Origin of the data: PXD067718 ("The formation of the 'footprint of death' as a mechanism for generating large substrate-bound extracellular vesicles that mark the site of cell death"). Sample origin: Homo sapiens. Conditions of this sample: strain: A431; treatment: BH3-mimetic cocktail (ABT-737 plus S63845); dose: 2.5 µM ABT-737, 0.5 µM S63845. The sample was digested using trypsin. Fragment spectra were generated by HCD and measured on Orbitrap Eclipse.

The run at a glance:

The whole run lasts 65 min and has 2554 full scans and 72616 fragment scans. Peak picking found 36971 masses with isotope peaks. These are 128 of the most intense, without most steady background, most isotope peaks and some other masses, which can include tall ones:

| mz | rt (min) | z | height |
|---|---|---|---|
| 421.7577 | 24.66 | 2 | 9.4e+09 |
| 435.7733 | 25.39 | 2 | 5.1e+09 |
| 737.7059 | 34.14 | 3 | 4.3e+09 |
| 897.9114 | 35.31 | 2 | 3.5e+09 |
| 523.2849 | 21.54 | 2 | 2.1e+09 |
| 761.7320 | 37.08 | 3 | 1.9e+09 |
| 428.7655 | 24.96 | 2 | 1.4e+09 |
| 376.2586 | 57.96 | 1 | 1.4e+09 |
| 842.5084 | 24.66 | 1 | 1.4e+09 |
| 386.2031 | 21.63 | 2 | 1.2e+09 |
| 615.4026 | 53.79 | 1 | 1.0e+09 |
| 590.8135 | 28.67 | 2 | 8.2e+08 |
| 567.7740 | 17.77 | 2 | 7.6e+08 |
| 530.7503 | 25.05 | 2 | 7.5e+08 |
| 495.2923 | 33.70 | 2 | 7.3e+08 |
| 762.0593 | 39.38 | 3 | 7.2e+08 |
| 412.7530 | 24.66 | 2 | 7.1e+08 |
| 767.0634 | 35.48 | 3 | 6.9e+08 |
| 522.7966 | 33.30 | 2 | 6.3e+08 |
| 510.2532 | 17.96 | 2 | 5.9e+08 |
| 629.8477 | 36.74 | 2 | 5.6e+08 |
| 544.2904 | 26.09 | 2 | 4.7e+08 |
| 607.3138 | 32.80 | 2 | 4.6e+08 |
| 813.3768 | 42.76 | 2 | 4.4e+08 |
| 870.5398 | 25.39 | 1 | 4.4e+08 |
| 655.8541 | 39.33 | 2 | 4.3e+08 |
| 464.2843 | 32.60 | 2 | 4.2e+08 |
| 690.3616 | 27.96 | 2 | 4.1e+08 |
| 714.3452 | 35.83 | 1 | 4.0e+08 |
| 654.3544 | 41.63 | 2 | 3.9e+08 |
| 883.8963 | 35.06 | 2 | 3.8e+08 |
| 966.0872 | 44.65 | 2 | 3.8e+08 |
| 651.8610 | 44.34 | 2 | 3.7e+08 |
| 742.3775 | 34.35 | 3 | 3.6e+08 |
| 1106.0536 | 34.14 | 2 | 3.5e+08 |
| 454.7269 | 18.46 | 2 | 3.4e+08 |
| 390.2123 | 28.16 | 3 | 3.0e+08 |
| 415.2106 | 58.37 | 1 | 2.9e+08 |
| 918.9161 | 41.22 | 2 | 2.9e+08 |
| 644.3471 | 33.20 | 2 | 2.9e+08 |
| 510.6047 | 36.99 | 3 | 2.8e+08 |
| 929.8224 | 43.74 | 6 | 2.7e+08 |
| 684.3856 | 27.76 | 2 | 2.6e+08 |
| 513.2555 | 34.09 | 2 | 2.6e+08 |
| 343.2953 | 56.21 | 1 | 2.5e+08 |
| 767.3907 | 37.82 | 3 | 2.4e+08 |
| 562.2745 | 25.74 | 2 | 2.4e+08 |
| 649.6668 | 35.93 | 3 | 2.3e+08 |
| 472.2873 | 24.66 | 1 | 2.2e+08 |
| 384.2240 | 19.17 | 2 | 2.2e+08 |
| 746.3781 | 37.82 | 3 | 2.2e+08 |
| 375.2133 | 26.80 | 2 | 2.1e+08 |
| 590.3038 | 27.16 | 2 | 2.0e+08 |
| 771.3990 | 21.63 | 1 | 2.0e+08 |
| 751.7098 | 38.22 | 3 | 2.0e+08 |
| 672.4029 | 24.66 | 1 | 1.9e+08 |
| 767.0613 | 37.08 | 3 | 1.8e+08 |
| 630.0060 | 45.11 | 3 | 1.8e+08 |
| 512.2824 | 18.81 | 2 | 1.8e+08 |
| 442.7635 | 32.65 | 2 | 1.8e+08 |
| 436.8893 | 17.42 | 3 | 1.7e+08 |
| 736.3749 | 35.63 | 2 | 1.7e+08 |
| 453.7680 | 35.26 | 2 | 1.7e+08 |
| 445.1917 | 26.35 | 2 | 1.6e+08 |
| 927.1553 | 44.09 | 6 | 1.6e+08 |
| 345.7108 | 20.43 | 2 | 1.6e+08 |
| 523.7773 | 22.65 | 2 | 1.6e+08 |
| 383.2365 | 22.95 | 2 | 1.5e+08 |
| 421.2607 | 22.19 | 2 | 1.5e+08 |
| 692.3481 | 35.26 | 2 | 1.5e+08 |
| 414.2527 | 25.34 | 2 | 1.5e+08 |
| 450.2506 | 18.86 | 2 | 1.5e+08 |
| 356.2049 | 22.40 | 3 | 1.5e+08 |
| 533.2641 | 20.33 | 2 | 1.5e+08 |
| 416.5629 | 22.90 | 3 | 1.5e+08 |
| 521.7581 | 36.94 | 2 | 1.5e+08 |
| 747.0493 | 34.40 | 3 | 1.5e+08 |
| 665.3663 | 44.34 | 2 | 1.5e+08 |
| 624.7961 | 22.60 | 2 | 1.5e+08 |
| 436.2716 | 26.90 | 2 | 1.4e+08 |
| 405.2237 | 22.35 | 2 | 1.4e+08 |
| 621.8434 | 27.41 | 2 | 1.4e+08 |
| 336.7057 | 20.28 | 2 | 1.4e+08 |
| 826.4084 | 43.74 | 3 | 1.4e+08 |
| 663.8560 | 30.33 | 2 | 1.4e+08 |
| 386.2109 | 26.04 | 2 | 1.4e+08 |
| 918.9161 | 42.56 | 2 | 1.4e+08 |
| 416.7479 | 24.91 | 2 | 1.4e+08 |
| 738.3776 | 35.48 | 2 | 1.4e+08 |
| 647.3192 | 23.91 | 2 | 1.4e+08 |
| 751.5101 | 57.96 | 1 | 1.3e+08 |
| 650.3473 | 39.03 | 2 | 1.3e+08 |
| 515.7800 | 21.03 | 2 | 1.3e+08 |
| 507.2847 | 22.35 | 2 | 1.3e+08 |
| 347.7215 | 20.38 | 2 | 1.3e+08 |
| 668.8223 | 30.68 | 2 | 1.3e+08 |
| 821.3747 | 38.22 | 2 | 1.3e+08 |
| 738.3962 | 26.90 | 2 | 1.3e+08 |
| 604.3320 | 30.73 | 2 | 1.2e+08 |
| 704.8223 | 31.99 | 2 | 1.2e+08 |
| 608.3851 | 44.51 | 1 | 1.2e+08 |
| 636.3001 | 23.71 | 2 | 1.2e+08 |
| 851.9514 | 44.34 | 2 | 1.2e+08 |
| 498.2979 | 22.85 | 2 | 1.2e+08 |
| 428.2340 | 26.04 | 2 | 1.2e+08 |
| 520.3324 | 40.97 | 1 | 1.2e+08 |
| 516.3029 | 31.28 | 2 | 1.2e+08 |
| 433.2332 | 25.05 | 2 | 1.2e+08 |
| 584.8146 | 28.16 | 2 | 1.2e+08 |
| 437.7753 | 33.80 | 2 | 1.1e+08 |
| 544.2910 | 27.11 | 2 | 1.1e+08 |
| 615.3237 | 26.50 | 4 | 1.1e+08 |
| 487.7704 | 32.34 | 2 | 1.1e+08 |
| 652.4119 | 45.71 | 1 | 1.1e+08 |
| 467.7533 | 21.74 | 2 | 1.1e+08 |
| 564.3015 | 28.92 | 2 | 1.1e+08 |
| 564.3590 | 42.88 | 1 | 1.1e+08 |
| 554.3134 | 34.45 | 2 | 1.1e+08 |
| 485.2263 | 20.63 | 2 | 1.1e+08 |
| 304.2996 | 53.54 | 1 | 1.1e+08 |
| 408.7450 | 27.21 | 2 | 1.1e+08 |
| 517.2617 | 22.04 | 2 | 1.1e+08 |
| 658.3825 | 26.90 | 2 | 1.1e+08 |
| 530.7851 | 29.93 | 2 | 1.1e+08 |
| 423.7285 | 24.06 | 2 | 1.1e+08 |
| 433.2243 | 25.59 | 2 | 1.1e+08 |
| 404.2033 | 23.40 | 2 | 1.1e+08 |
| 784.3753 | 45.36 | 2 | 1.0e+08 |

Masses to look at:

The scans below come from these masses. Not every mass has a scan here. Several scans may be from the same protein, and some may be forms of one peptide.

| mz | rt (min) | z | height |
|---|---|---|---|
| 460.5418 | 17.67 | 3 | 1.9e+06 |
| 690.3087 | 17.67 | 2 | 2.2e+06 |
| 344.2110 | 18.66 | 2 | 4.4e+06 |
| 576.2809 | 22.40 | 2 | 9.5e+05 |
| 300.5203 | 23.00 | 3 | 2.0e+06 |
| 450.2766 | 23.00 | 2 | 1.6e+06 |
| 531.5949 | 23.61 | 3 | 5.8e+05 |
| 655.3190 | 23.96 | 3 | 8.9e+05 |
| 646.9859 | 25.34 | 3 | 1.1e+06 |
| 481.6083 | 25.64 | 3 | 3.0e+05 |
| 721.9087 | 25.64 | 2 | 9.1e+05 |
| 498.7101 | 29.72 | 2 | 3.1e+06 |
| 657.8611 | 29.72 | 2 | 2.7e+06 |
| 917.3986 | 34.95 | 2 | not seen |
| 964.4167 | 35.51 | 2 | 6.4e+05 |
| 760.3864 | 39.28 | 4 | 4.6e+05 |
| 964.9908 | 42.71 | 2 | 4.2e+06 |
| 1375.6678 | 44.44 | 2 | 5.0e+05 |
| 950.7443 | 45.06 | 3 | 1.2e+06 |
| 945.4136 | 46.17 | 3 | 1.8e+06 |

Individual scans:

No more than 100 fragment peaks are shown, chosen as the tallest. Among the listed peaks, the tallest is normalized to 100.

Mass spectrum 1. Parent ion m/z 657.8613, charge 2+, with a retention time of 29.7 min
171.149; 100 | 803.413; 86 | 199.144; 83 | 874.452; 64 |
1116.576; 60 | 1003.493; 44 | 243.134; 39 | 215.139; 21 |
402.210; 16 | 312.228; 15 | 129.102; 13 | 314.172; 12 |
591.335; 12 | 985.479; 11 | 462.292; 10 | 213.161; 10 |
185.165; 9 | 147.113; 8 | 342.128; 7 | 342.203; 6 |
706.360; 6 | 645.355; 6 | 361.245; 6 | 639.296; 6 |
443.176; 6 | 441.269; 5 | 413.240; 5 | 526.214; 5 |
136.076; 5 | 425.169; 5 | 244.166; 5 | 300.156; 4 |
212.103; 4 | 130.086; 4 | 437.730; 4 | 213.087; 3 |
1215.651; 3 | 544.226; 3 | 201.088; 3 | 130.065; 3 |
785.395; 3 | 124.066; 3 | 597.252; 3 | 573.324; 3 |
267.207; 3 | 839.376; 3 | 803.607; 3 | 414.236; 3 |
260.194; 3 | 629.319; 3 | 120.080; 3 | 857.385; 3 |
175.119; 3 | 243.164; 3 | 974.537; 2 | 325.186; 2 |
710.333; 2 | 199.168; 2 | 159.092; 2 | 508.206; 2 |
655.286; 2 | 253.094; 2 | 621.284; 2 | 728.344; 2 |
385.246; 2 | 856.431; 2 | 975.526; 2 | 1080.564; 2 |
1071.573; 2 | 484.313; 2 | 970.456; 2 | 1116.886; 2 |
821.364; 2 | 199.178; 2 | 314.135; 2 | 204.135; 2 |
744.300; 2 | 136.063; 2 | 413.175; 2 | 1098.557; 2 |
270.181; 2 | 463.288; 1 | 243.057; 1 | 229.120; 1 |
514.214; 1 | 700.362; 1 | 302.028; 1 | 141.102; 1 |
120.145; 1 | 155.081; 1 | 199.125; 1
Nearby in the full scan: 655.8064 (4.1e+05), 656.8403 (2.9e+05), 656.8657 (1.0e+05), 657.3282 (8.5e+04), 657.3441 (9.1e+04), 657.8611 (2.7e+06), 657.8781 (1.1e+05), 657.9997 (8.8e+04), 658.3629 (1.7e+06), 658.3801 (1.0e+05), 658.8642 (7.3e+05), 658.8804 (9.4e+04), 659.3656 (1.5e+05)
Identified fragments: y1-H2O+ = 129.10, y1-NH3+ = 130.09, y1+ = 147.11, a2+ = 171.15, int(VL-CO) = 185.17, b2+ = 199.14, int(EA) = 201.09, int(PD) = 213.09, int(VL) = 213.16, int(TL) = 215.14, int(LE) = 243.13, y2+ = 260.19, b3+ = 312.23, int(LEA) = 314.17, int(PDE) = 342.13, int(VLE) = 342.20, y3+ = 361.25, y7++ = 402.21, int(VLEA) = 413.24, y8++ = 437.73, b4+ = 441.27, int(PDET) = 443.18, y4+ = 462.29, int(PDETT) = 544.23, y5-H2O+ = 573.32, y5+ = 591.34, y6+ = 706.36, y7-H2O+ = 785.40, y7+ = 803.41, y8-H2O+ = 856.43, y8+ = 874.45, y9-H2O+ = 985.48, y9+ = 1003.49, y10-H2O+ = 1098.56, y10+ = 1116.58, y11+ = 1215.65
Suggested sequence: VVLEAPDETTLK - 99%
Source protein: Putative peptidyl-tRNA hydrolase PTRHD1 (PTRHD1, Q6GMV3)

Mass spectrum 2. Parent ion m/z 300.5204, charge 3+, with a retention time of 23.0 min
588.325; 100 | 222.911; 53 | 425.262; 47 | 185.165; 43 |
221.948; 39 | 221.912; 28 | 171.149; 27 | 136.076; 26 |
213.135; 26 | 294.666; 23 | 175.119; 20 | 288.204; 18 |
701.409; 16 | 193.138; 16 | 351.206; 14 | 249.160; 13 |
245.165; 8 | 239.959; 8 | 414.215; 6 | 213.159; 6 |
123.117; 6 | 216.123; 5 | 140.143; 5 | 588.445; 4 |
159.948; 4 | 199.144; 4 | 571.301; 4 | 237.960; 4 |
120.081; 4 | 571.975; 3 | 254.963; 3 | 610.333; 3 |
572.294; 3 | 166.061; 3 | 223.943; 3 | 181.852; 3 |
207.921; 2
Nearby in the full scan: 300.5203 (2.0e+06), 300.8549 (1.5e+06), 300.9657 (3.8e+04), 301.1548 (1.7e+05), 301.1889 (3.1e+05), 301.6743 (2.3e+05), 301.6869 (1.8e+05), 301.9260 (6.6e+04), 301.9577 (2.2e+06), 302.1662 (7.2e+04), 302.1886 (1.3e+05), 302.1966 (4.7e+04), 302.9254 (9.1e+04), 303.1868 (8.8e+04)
Identified fragments: imm Y = 136.08, a2+ = 171.15, y1+ = 175.12, int(VI-CO) = 185.17, b2+ = 199.14, y3++ = 213.14, int(VI) = 213.16, y2+ = 288.20, y4++ = 294.67, y5++ = 351.21, int(IYH) = 414.22, y3+ = 425.26, y4-NH3+ = 571.30, y4+ = 588.33, y5+ = 701.41
Suggested sequence: VVIYHLR - 99%
Source protein: Nuclear receptor 2C2-associated protein (NR2C2AP, Q86WQ0)

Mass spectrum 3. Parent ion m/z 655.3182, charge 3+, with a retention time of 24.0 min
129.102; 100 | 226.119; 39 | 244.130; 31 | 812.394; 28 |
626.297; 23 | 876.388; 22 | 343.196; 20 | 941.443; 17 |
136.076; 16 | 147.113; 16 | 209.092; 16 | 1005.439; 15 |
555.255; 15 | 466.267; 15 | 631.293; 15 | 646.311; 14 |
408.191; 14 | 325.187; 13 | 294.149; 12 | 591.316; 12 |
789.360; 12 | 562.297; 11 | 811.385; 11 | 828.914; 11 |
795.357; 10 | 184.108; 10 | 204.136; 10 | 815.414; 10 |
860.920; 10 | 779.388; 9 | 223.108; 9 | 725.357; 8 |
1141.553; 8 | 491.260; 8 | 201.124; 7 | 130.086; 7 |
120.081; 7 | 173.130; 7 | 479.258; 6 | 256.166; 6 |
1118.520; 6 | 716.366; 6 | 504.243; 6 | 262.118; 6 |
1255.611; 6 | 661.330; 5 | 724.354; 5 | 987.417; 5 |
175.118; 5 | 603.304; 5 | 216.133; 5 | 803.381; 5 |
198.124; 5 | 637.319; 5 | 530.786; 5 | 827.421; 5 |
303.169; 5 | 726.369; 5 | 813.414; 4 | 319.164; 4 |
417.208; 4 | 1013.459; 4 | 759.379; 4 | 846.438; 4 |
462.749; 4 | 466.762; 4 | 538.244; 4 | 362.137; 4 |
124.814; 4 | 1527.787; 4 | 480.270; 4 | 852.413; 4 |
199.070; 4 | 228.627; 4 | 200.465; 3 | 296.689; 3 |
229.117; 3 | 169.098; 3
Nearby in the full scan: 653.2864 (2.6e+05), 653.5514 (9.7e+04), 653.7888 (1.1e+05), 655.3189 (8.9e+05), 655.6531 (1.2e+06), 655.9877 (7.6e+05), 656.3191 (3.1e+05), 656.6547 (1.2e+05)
Identified fragments: imm F = 120.08, y1-H2O+ = 129.10, y1-NH3+ = 130.09, imm Y = 136.08, y1+ = 147.11, int(SL-CO) = 173.13, int(SL) = 201.12, a2+ = 216.13, b2-H2O+ = 226.12, b2+ = 244.13, int(FN) = 262.12, y2+ = 294.15, int(SSK) = 303.17, b3-H2O+ = 325.19, b3+ = 343.20, y3+ = 408.19, int(SSKN) = 417.21, b9++ = 480.27, y4-CH4SO+ = 491.26, y4+ = 555.26, y5-CH4SO+ = 562.30, y5+ = 626.30, b12-NH3++ = 661.33, y12++ = 724.35, y6+ = 789.36, y14++ = 811.39, y7-CH4SO+ = 812.39, y15-CH4SO++ = 828.91, b8+ = 846.44, y15-NH3++ = 852.41, y15++ = 860.92, y7+ = 876.39, y8-CH4SO+ = 941.44, y8-H2O+ = 987.42, y8+ = 1005.44, y9+ = 1118.52, y10-CH4SO+ = 1141.55
Suggested sequence: DKVSSKNSLESYAFNM(+15.99)K - 99%
Source protein: Heat shock cognate 71 kDa protein (HSPA8, P11142)

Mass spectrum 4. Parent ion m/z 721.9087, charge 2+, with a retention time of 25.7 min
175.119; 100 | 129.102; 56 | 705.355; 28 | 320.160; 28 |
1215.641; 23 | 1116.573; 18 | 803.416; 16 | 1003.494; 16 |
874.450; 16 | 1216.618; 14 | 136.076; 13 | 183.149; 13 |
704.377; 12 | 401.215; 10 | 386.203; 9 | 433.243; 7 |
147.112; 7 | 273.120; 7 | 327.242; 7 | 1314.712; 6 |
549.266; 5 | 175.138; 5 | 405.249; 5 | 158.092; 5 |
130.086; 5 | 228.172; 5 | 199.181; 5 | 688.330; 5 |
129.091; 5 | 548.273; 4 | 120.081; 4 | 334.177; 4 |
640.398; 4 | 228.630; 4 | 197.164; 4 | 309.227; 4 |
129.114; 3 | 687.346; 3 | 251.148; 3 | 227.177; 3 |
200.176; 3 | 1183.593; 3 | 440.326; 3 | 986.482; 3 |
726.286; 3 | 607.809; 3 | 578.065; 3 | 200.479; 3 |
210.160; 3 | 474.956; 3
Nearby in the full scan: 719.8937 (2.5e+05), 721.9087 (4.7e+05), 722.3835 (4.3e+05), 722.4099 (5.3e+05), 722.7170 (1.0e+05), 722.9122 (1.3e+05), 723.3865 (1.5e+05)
Compared with scan 1, this peptide measures about 128.09 Da heavier. Shared peaks include that scan's y1+, y7+, y8+, y9+, y10+ and y11+. Moved by the same mass: that scan's b2+ to 327.24 (b3+ here), b3+ to 440.33 (b4+ here).
Identified fragments: y1-H2O+ = 129.10, y1-NH3+ = 130.09, y1+ = 147.11, a2+ = 200.18, b2-H2O+ = 210.16, b2+ = 228.17, b3-H2O+ = 309.23, b3+ = 327.24, b4+ = 440.33, b6+ = 640.40, y7+ = 803.42, y8+ = 874.45, y9-NH3+ = 986.48, y9+ = 1003.49, y10+ = 1116.57, y11+ = 1215.64, y12+ = 1314.71
Suggested sequence: KVVLEAPDETTLK - 99%
Source protein: Putative peptidyl-tRNA hydrolase PTRHD1 (PTRHD1, Q6GMV3)

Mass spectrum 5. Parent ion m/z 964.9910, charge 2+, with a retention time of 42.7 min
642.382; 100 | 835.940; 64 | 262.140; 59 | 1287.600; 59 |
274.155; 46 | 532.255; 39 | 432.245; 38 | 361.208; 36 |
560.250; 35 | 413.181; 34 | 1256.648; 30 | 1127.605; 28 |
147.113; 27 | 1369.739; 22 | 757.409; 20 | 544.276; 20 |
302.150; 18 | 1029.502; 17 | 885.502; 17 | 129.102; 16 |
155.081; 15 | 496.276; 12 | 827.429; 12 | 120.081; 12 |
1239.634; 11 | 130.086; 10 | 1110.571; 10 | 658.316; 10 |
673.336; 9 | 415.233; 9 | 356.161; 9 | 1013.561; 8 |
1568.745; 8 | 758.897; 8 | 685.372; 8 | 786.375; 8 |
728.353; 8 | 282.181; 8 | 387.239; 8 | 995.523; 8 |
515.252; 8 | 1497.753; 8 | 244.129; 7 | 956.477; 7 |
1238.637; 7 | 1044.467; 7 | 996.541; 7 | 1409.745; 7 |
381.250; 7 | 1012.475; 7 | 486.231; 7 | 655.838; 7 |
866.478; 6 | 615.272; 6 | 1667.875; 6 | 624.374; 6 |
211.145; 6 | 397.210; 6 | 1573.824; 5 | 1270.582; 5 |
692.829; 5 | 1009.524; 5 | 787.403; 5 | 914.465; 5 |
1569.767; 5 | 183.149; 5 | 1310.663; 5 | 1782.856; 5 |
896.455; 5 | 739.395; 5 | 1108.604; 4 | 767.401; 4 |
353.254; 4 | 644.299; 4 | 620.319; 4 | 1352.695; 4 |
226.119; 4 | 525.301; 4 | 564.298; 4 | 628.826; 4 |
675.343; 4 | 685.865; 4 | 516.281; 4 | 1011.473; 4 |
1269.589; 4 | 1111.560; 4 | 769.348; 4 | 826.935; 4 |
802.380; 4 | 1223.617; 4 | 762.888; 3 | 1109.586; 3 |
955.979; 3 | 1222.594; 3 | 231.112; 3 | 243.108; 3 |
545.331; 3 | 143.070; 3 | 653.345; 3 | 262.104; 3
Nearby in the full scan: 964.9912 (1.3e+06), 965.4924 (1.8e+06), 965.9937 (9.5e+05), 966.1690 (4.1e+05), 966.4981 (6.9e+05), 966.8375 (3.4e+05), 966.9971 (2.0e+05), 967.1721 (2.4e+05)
Identified fragments: none
Suggested sequence: no reliable match

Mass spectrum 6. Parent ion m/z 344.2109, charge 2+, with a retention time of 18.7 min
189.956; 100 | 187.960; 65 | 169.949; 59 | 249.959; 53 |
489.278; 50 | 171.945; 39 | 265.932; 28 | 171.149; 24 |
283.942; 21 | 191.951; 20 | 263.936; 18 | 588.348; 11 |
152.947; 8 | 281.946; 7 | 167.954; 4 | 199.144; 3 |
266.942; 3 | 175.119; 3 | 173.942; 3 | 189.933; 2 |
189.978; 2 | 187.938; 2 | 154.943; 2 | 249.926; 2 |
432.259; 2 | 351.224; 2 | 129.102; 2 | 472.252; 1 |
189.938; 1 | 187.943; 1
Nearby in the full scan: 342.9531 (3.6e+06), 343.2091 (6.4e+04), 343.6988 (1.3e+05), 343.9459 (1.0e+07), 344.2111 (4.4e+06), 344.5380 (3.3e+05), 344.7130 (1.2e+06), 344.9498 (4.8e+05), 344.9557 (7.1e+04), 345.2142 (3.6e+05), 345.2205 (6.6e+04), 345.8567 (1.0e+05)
Identified fragments: a2+ = 171.15, y1+ = 175.12, b2+ = 199.14, y4+ = 432.26, y5-NH3+ = 472.25, y5+ = 489.28, y6+ = 588.35
Suggested sequence: VVGGSLR - 98%
Source protein: Tyrosine-protein phosphatase non-receptor type 1 (PTPN1, P18031)

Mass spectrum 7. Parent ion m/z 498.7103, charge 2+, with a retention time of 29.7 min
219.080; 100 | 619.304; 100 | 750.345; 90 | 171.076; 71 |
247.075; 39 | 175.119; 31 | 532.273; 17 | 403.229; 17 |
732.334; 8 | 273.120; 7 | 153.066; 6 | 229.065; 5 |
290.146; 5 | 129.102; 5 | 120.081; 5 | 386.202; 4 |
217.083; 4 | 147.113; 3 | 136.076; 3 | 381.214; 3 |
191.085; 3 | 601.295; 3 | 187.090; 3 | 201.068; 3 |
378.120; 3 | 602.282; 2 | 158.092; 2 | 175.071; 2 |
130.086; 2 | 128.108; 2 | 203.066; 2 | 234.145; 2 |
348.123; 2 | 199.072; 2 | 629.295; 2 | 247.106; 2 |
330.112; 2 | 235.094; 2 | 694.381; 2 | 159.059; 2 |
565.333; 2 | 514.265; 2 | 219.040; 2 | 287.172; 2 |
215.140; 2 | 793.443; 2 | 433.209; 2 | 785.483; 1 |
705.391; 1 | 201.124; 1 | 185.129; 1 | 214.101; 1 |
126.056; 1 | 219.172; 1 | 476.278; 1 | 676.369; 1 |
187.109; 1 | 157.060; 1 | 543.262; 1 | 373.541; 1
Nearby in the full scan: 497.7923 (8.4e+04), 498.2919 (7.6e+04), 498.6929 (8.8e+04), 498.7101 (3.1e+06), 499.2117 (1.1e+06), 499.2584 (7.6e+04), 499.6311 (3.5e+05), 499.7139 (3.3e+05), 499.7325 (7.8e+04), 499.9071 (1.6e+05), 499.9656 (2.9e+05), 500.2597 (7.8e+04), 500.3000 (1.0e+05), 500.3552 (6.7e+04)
Identified fragments: y1-NH3+ = 158.09, y1+ = 175.12, int(SE-H2O) = 199.07, int(SE) = 217.08, a2+ = 219.08, b2-H2O+ = 229.07, b2+ = 247.08, y2-NH3+ = 273.12, y2+ = 290.15, int(MSE-H2O) = 330.11, int(MSE) = 348.12, b3+ = 378.12, y3-NH3+ = 386.20, y3+ = 403.23, y4-H2O+ = 514.27, y4+ = 532.27, y5-H2O+ = 601.30, y5-NH3+ = 602.28, y5+ = 619.30, y6-H2O+ = 732.33, y6+ = 750.35
Suggested sequence: DMMSEIDR - 99%
Source protein: Calmodulin-like protein 3 (CALML3, P27482)
Apparently also in the isolation window: SDVEAIFSK/2 at m/z 498.26, with y1+ = 147.11, b2+ = 203.07, y2+ = 234.15, y3+ = 381.21, y5+ = 565.33, y6+ = 694.38, y7+ = 793.44

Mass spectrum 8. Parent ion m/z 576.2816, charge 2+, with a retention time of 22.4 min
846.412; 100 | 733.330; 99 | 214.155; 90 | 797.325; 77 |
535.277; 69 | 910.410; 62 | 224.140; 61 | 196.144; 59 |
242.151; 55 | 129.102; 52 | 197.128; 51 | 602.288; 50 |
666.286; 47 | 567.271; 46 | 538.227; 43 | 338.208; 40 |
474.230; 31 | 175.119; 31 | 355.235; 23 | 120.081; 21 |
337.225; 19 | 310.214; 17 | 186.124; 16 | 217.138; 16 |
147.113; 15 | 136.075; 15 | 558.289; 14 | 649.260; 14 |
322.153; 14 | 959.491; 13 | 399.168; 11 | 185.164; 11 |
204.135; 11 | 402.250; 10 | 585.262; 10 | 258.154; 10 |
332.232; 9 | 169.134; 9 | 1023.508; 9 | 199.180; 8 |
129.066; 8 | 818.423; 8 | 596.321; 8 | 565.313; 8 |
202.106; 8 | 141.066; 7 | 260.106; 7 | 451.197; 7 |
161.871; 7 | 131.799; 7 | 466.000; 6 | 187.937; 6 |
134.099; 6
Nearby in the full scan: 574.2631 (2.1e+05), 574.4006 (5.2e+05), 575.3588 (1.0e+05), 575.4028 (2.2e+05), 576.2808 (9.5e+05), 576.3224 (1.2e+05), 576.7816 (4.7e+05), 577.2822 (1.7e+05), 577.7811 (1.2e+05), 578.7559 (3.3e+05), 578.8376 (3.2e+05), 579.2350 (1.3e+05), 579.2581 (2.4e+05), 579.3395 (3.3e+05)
Identified fragments: y1+ = 175.12, a2+ = 214.16, b2-H2O+ = 224.14, b2+ = 242.15, y2-CH4SO+ = 258.15, int(MQ) = 260.11, y2+ = 322.15, b3-H2O+ = 337.23, b3-NH3+ = 338.21, b3+ = 355.24, y6++ = 399.17, y3+ = 451.20, y4-CH4SO+ = 474.23, y4+ = 538.23, prec-H2O++ = 567.27, b5-H2O+ = 596.32, y5-CH4SO+ = 602.29, y5-NH3+ = 649.26, y5+ = 666.29, y6-CH4SO+ = 733.33, y6+ = 797.33, y7-CH4SO+ = 846.41, y7+ = 910.41, y8-CH4SO+ = 959.49, y8+ = 1023.51
Suggested sequence: QLIMQSEM(+15.99)R - 99%
Source protein: Plasminogen receptor (KT) (PLGRKT, Q9HBL7)

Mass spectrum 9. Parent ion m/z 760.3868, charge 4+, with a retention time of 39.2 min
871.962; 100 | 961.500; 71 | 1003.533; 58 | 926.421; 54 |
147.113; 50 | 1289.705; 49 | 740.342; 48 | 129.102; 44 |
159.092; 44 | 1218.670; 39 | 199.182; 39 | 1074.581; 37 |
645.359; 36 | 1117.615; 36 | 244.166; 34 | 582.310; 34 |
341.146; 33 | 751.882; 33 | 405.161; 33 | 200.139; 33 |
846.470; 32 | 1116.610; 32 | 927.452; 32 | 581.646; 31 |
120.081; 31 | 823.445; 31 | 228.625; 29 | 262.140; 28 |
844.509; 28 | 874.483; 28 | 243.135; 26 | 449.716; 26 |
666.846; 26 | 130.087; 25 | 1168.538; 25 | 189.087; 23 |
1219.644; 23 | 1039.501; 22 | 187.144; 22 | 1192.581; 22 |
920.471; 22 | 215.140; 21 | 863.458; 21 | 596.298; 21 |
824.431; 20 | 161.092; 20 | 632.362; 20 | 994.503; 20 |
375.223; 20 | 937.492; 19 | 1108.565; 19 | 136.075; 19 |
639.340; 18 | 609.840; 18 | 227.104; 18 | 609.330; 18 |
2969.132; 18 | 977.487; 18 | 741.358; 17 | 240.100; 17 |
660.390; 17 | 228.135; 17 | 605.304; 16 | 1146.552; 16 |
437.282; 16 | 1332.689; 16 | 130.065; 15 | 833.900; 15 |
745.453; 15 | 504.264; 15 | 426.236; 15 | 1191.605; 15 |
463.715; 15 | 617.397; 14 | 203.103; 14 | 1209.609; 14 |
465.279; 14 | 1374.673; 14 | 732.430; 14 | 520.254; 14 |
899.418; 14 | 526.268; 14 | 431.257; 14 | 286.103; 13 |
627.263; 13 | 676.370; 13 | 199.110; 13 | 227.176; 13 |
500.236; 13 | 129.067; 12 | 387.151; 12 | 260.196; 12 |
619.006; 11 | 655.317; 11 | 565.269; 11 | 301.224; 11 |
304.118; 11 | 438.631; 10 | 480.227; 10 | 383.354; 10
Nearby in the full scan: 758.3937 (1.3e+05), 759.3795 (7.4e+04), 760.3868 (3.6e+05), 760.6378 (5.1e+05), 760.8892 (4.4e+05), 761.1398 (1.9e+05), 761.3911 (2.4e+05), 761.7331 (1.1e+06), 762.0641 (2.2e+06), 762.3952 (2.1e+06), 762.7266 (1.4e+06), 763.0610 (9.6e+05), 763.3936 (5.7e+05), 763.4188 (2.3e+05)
Identified fragments: y1-H2O+ = 129.10, y1-NH3+ = 130.09, imm Y = 136.08, y1+ = 147.11, imm W = 159.09, a2+ = 200.14, b2+ = 228.14, y2+ = 244.17, int(PEN) = 341.15, b7++ = 463.72, b4+ = 480.23, b8++ = 520.25, y15+++ = 581.65, y10++ = 609.84, b5+ = 627.26, y11++ = 645.36, y5+ = 660.39, b6+ = 740.34, y14++ = 823.45, y7+ = 844.51, y15-NH3++ = 863.46, y15++ = 871.96, b7+ = 926.42, b8+ = 1039.50, y9+ = 1117.62, b9+ = 1168.54, y10+ = 1218.67, y11+ = 1289.71
Suggested sequence: NIDHM(+15.99)LWLEQPENIATC(+57.02)IALRPYPK - 99%
Source protein: Putative peptidyl-tRNA hydrolase PTRHD1 (PTRHD1, Q6GMV3)

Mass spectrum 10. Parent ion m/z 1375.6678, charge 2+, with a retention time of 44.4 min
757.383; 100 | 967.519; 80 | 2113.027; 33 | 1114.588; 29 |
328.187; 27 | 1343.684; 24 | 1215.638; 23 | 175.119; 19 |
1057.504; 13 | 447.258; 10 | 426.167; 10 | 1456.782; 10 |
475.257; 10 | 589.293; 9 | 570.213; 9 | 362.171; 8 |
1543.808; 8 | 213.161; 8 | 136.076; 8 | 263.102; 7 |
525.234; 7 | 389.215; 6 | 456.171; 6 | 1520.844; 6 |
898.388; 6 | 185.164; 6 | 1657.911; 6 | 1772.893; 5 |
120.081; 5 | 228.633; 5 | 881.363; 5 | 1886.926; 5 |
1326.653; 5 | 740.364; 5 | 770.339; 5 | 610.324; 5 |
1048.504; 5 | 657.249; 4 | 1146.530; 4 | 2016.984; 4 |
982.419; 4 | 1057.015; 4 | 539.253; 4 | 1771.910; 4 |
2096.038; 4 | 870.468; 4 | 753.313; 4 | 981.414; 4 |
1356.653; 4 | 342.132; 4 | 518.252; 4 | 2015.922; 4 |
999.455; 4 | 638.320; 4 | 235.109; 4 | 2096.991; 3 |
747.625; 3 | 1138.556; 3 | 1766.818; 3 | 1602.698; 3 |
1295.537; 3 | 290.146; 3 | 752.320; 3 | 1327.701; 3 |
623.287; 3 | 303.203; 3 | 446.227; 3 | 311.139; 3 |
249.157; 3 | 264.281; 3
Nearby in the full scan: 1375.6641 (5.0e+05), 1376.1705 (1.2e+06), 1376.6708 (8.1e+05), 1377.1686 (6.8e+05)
Identified fragments: imm F = 120.08, imm Y = 136.08, y1+ = 175.12, a2+ = 185.16, b2+ = 213.16, int(DF-CO) = 235.11, int(DF) = 263.10, y2+ = 290.15, int(FY) = 311.14, b3+ = 328.19, int(PED) = 342.13, int(VDF) = 362.17, y3+ = 389.22, int(DFY) = 426.17, a4+ = 447.26, int(PEDN) = 456.17, b4+ = 475.26, y4+ = 518.25, int(VDFY) = 525.23, int(PEDNN) = 570.21, y5+ = 589.29, a5+ = 610.32, b5+ = 638.32, int(PEDNNS) = 657.25, y7-NH3+ = 740.36, y7+ = 757.38, y8+ = 870.47, y9+ = 967.52, y19-NH3++ = 1048.50, y19++ = 1057.02, y10+ = 1114.59, y20++ = 1138.56, y11+ = 1215.64, y12+ = 1343.68, y13+ = 1456.78, y14+ = 1543.81, y16+ = 1771.91, y17+ = 1886.93, y19+ = 2113.03
Suggested sequence: IVDFYPEDNNSLQTFPIPAAEVDR - 99%
Source protein: Nuclear receptor 2C2-associated protein (NR2C2AP, Q86WQ0)

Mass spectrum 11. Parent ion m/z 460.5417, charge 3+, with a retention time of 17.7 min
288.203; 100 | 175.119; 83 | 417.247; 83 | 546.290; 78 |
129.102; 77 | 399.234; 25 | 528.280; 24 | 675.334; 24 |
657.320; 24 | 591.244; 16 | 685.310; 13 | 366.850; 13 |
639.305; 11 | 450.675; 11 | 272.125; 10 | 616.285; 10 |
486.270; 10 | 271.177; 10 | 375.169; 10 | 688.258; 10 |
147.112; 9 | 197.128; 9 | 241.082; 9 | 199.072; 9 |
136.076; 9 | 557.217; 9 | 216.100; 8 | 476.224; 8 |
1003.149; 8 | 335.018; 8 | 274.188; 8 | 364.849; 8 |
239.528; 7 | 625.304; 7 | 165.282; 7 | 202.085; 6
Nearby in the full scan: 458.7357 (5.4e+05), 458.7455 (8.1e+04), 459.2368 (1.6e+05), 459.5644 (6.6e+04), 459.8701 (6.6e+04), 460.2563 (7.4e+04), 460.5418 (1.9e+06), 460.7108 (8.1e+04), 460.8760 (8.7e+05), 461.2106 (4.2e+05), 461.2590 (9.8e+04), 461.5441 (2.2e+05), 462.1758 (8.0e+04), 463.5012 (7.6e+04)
Identified fragments: y1+ = 175.12, y2-NH3+ = 271.18, y2+ = 288.20, b3+ = 375.17, y3-H2O+ = 399.23, y3+ = 417.25, b4+ = 476.22, y4-H2O+ = 528.28, y4+ = 546.29, b5+ = 591.24, y10-NH3++ = 616.29, y5-H2O+ = 657.32, y5+ = 675.33, b6-NH3+ = 688.26
Suggested sequence: MKDTDNEEEIR - 98%
Source protein: Calmodulin-like protein 3 (CALML3, P27482)

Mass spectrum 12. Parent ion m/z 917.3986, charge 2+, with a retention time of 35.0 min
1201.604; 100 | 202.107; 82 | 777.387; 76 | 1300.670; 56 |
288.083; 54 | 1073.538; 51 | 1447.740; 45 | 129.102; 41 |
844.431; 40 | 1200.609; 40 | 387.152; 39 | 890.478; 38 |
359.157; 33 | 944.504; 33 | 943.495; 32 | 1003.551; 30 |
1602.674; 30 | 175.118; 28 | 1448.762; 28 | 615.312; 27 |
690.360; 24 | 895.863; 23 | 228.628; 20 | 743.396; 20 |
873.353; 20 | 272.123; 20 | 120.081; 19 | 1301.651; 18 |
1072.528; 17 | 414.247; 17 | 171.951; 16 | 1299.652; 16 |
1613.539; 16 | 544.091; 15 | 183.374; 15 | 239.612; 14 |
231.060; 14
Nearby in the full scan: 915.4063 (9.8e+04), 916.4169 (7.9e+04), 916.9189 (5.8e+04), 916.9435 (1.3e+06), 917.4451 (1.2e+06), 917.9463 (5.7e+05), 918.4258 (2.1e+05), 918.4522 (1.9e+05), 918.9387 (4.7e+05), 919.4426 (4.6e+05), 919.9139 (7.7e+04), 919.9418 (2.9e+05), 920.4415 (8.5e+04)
Identified fragments: none
Suggested sequence: no reliable match
A peptide near this m/z would explain some peaks: DDGVFVQEVTQNSPAAR/2 at m/z 916.94, with y1+ = 175.12, b2+ = 231.06, b3+ = 288.08, b4+ = 387.15, y4+ = 414.25, y8+ = 844.43, y9+ = 943.50

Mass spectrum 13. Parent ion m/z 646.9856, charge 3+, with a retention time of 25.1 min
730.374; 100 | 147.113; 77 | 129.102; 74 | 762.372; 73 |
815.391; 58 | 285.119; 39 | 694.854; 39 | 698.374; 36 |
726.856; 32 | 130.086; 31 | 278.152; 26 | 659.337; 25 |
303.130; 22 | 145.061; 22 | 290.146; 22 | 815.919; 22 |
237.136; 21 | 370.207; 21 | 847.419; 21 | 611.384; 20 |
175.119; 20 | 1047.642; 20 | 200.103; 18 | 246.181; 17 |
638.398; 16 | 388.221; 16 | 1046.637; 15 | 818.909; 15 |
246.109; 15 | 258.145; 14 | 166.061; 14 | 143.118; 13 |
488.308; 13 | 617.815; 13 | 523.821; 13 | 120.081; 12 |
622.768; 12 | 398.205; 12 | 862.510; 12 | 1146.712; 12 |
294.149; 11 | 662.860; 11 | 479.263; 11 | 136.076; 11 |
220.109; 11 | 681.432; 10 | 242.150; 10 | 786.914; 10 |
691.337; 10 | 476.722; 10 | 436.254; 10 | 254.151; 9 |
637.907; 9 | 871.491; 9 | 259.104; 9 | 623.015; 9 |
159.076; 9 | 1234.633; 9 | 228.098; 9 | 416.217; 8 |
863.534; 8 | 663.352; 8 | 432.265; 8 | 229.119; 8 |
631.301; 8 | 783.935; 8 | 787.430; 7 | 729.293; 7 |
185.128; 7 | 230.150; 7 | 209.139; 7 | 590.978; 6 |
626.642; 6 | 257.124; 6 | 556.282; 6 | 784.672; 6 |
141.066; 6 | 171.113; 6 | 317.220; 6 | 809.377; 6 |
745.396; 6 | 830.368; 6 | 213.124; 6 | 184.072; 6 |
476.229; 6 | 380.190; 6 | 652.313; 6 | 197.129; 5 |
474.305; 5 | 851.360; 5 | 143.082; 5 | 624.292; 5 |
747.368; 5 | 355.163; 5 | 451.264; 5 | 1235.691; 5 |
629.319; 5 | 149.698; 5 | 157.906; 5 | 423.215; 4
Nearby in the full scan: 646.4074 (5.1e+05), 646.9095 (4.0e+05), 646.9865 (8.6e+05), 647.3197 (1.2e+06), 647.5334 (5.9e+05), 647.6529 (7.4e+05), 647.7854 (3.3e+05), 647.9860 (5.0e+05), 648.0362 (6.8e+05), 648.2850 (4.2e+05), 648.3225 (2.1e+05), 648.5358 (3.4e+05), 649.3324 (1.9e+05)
Identified fragments: y1-H2O+ = 129.10, y1-NH3+ = 130.09, b2+ = 145.06, y1+ = 147.11, b3-H2O+ = 228.10, int(GIA) = 242.15, b3+ = 246.11, y2+ = 278.15, b4-H2O+ = 285.12, b4+ = 303.13, int(PEQ) = 355.16, a5+ = 388.22, b5-H2O+ = 398.21, b5+ = 416.22, y10++ = 617.82, y5-NH3+ = 631.30, y11-CH4SO++ = 659.34, y11++ = 691.34, y12-CH4SO++ = 694.85, y12++ = 726.86, y13-CH4SO++ = 730.37, y6+ = 745.40, y13++ = 762.37, y14-CH4SO++ = 786.91, y14++ = 818.91, y15++ = 847.42, y10+ = 1234.63
Suggested sequence: SGTGIAAM(+15.99)SVM(+15.99)RPEQIMK - 95%
Source protein: V-type proton ATPase 16 kDa proteolipid subunit c (ATP6V0C, P27449)

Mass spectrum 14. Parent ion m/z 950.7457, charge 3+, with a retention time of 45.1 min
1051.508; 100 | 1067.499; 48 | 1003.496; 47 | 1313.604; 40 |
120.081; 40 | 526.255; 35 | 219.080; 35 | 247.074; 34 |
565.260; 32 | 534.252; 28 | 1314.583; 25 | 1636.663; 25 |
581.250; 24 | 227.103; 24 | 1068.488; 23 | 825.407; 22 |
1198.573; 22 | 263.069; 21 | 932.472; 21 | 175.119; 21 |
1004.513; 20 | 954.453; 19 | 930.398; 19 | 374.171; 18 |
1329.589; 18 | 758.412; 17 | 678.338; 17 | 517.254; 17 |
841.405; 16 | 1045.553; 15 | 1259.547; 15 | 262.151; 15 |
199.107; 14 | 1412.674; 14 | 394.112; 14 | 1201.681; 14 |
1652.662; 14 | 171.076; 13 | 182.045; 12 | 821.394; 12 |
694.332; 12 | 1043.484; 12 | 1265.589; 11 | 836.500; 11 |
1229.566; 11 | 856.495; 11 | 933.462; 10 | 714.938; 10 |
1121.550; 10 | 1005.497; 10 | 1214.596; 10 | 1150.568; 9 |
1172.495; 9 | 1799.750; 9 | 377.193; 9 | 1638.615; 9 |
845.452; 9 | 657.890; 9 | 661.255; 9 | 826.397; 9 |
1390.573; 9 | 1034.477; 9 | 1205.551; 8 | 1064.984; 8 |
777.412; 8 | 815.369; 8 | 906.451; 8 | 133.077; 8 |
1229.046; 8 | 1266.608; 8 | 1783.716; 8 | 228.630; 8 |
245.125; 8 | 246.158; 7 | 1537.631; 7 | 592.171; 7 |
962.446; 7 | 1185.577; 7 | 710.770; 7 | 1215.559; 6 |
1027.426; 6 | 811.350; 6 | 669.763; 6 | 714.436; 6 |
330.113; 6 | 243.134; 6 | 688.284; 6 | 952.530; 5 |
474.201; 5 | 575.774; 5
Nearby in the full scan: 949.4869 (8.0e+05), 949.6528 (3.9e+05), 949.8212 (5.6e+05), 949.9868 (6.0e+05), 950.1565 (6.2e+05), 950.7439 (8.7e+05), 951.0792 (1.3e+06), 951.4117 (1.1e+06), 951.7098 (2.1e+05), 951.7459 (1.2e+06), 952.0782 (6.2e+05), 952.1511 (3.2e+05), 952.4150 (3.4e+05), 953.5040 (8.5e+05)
Identified fragments: imm F = 120.08, y1+ = 175.12, a2+ = 219.08, y2+ = 246.16, b2+ = 247.07, b3-CH4SO+ = 330.11, int(FPE) = 374.17, y3+ = 377.19, b3+ = 394.11, y9-H2O++ = 517.25, y9++ = 526.26, y5+ = 565.26, b5-H2O+ = 592.17, y6+ = 678.34, b13-H2O++ = 710.77, y7+ = 825.41, b8-CH4SO+ = 930.40, y8+ = 954.45, y9-NH3+ = 1034.48, y9+ = 1051.51, y10+ = 1198.57, y22++ = 1229.05, y11+ = 1313.60, y12+ = 1412.67, b14+ = 1537.63, b15+ = 1652.66, b16+ = 1799.75
Suggested sequence: DMM(+15.99)SEIDRDGNGTVDFPEFLGMMAR - 65%; alternatively DM(+15.99)MSEIDRDGNGTVDFPEFLGMMAR - 35%
Too few site-determining ions to place the modification firmly.
Source protein: Calmodulin-like protein 3 (CALML3, P27482)

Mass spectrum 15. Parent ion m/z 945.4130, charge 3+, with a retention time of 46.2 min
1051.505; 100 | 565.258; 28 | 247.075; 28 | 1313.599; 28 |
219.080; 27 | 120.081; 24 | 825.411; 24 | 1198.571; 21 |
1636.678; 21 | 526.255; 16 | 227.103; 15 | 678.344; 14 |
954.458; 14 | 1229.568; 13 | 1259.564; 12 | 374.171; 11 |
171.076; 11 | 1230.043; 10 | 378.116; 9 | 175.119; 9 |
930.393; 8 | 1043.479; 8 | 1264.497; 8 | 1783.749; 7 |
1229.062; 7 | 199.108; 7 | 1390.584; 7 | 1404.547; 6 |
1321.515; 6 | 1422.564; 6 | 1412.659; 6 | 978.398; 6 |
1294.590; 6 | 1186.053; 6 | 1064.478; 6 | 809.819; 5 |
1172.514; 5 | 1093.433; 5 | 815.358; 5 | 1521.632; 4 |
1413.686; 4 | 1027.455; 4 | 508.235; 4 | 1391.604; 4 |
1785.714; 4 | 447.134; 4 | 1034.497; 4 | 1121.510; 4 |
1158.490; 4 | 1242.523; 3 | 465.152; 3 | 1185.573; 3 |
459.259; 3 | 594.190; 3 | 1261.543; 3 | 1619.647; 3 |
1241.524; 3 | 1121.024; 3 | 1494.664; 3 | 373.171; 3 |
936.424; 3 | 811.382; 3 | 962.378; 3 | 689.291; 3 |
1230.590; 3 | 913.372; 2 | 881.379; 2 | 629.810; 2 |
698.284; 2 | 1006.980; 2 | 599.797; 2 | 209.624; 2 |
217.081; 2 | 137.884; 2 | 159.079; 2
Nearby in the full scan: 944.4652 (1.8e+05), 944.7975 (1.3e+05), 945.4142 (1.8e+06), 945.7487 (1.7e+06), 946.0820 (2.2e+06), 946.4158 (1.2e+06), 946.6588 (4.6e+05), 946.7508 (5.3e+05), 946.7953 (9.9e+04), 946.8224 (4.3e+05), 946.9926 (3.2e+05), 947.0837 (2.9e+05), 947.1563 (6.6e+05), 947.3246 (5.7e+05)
Against scan 7, this peptide measures about 1837.81 Da heavier. Recurring here: scan 7's b2+, b3+ and y1+.
Identified fragments: imm F = 120.08, y1+ = 175.12, int(PE-CO) = 199.11, int(SE) = 217.08, a2+ = 219.08, int(PE) = 227.10, b2+ = 247.08, int(GTVD) = 373.17, int(FPE) = 374.17, b3+ = 378.12, b4-H2O+ = 447.13, b4+ = 465.15, y4+ = 508.24, y9++ = 526.26, y5+ = 565.26, b5+ = 594.19, y10++ = 599.80, y6+ = 678.34, b15-H2O++ = 809.82, y7+ = 825.41, y8+ = 954.46, b8+ = 978.40, y18++ = 1006.98, y9-NH3+ = 1034.50, y9+ = 1051.51, y19++ = 1064.48, b9+ = 1093.43, y20++ = 1121.02, y10+ = 1198.57, y22++ = 1229.06, y22++ M+1 = 1229.57, b11+ = 1264.50, y23++ = 1294.59, y11+ = 1313.60, b12+ = 1321.52, b13-H2O+ = 1404.55, y12+ = 1412.66, b13+ = 1422.56, b14+ = 1521.63, b15-NH3+ = 1619.65, b15+ = 1636.68, b16+ = 1783.75
Suggested sequence: DMMSEIDRDGNGTVDFPEFLGMMAR - 99%
Source protein: Calmodulin-like protein 3 (CALML3, P27482)

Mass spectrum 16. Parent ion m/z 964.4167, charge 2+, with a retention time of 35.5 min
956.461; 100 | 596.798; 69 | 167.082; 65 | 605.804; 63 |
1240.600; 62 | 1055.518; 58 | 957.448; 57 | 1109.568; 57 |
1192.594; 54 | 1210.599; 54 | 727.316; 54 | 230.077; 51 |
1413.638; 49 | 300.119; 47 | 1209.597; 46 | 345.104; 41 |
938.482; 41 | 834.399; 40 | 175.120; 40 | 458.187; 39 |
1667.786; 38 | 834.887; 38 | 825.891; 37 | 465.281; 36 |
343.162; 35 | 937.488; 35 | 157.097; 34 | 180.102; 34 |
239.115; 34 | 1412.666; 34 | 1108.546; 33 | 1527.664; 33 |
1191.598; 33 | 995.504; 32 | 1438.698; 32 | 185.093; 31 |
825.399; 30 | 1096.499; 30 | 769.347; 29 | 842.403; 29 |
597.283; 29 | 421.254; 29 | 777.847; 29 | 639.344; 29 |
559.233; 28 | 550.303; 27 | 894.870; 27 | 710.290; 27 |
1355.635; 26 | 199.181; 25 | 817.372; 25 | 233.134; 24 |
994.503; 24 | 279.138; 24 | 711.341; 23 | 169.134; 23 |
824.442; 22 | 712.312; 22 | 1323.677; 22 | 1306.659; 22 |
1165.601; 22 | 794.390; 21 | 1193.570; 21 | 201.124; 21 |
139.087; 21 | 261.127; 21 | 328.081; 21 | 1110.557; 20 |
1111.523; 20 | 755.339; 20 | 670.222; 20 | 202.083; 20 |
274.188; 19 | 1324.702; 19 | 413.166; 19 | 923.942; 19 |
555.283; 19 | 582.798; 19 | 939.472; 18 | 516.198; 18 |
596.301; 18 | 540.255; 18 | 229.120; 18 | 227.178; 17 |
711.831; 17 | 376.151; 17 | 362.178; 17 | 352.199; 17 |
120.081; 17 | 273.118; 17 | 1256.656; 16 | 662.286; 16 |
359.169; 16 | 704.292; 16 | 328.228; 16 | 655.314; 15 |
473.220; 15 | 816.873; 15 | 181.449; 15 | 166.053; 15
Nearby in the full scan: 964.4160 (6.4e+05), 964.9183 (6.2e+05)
Identified fragments: imm F = 120.08, a2+ = 157.10, b2-H2O+ = 167.08, y1+ = 175.12, b2+ = 185.09, int(GDG) = 230.08, y2+ = 274.19, b3+ = 300.12, int(DGDG) = 345.10, y3+ = 421.25, b5+ = 516.20, y4+ = 550.30, b7-H2O+ = 670.22, y13-H2O++ = 755.34, y6+ = 842.40, y7+ = 956.46, y8+ = 1055.52, y10+ = 1240.60, y11+ = 1355.64, y12+ = 1412.67, y13+ = 1527.66
Suggested sequence: (+42.01)-AADTDGDGQVNYEEFVR - 85%
Source protein: Calmodulin-like protein 3 (CALML3, P27482)

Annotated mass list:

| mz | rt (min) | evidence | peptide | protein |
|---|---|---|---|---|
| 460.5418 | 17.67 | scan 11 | MKDTDNEEEIR | CALML3 |
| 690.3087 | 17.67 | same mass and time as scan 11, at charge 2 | MKDTDNEEEIR | CALML3 |
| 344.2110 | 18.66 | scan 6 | VVGGSLR | PTPN1 |
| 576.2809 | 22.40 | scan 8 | QLIMQSEM(+15.99)R | PLGRKT |
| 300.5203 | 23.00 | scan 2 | VVIYHLR | NR2C2AP |
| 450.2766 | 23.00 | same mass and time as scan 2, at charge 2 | VVIYHLR | NR2C2AP |
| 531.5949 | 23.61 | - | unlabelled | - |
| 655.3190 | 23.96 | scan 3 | DKVSSKNSLESYAFNM(+15.99)K | HSPA8 |
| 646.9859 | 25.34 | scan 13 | SGTGIAAM(+15.99)SVM(+15.99)RPEQIMK | ATP6V0C |
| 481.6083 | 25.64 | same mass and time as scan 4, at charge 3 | KVVLEAPDETTLK | PTRHD1 |
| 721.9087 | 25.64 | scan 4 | KVVLEAPDETTLK | PTRHD1 |
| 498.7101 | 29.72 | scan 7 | DMMSEIDR | CALML3 |
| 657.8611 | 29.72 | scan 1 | VVLEAPDETTLK | PTRHD1 |
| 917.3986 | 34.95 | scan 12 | unlabelled | - |
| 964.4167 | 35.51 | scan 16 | (+42.01)-AADTDGDGQVNYEEFVR | CALML3 |
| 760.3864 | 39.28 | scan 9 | NIDHM(+15.99)LWLEQPENIATC(+57.02)IALRPYPK | PTRHD1 |
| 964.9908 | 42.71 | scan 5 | unlabelled | - |
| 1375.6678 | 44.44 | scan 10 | IVDFYPEDNNSLQTFPIPAAEVDR | NR2C2AP |
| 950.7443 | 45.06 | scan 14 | DMM(+15.99)SEIDRDGNGTVDFPEFLGMMAR (site uncertain) | CALML3 |
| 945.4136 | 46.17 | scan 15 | DMMSEIDRDGNGTVDFPEFLGMMAR | CALML3 |

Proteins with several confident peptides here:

- Scans 1, 4 and 9: 3 peptides of Putative peptidyl-tRNA hydrolase PTRHD1 (PTRHD1, Q6GMV3). These scans cover residues 80-92 and 102-126 of its 140 residues.
- Scans 2 and 10: 2 peptides of Nuclear receptor 2C2-associated protein (NR2C2AP, Q86WQ0). These scans cover residues 89-112 and 127-133 of its 139 residues.
- Scans 7, 11, 14, 15 and 16: 4 peptides of Calmodulin-like protein 3 (CALML3, P27482). These scans cover residues 51-75, 77-87 and 128-144 of its 149 residues.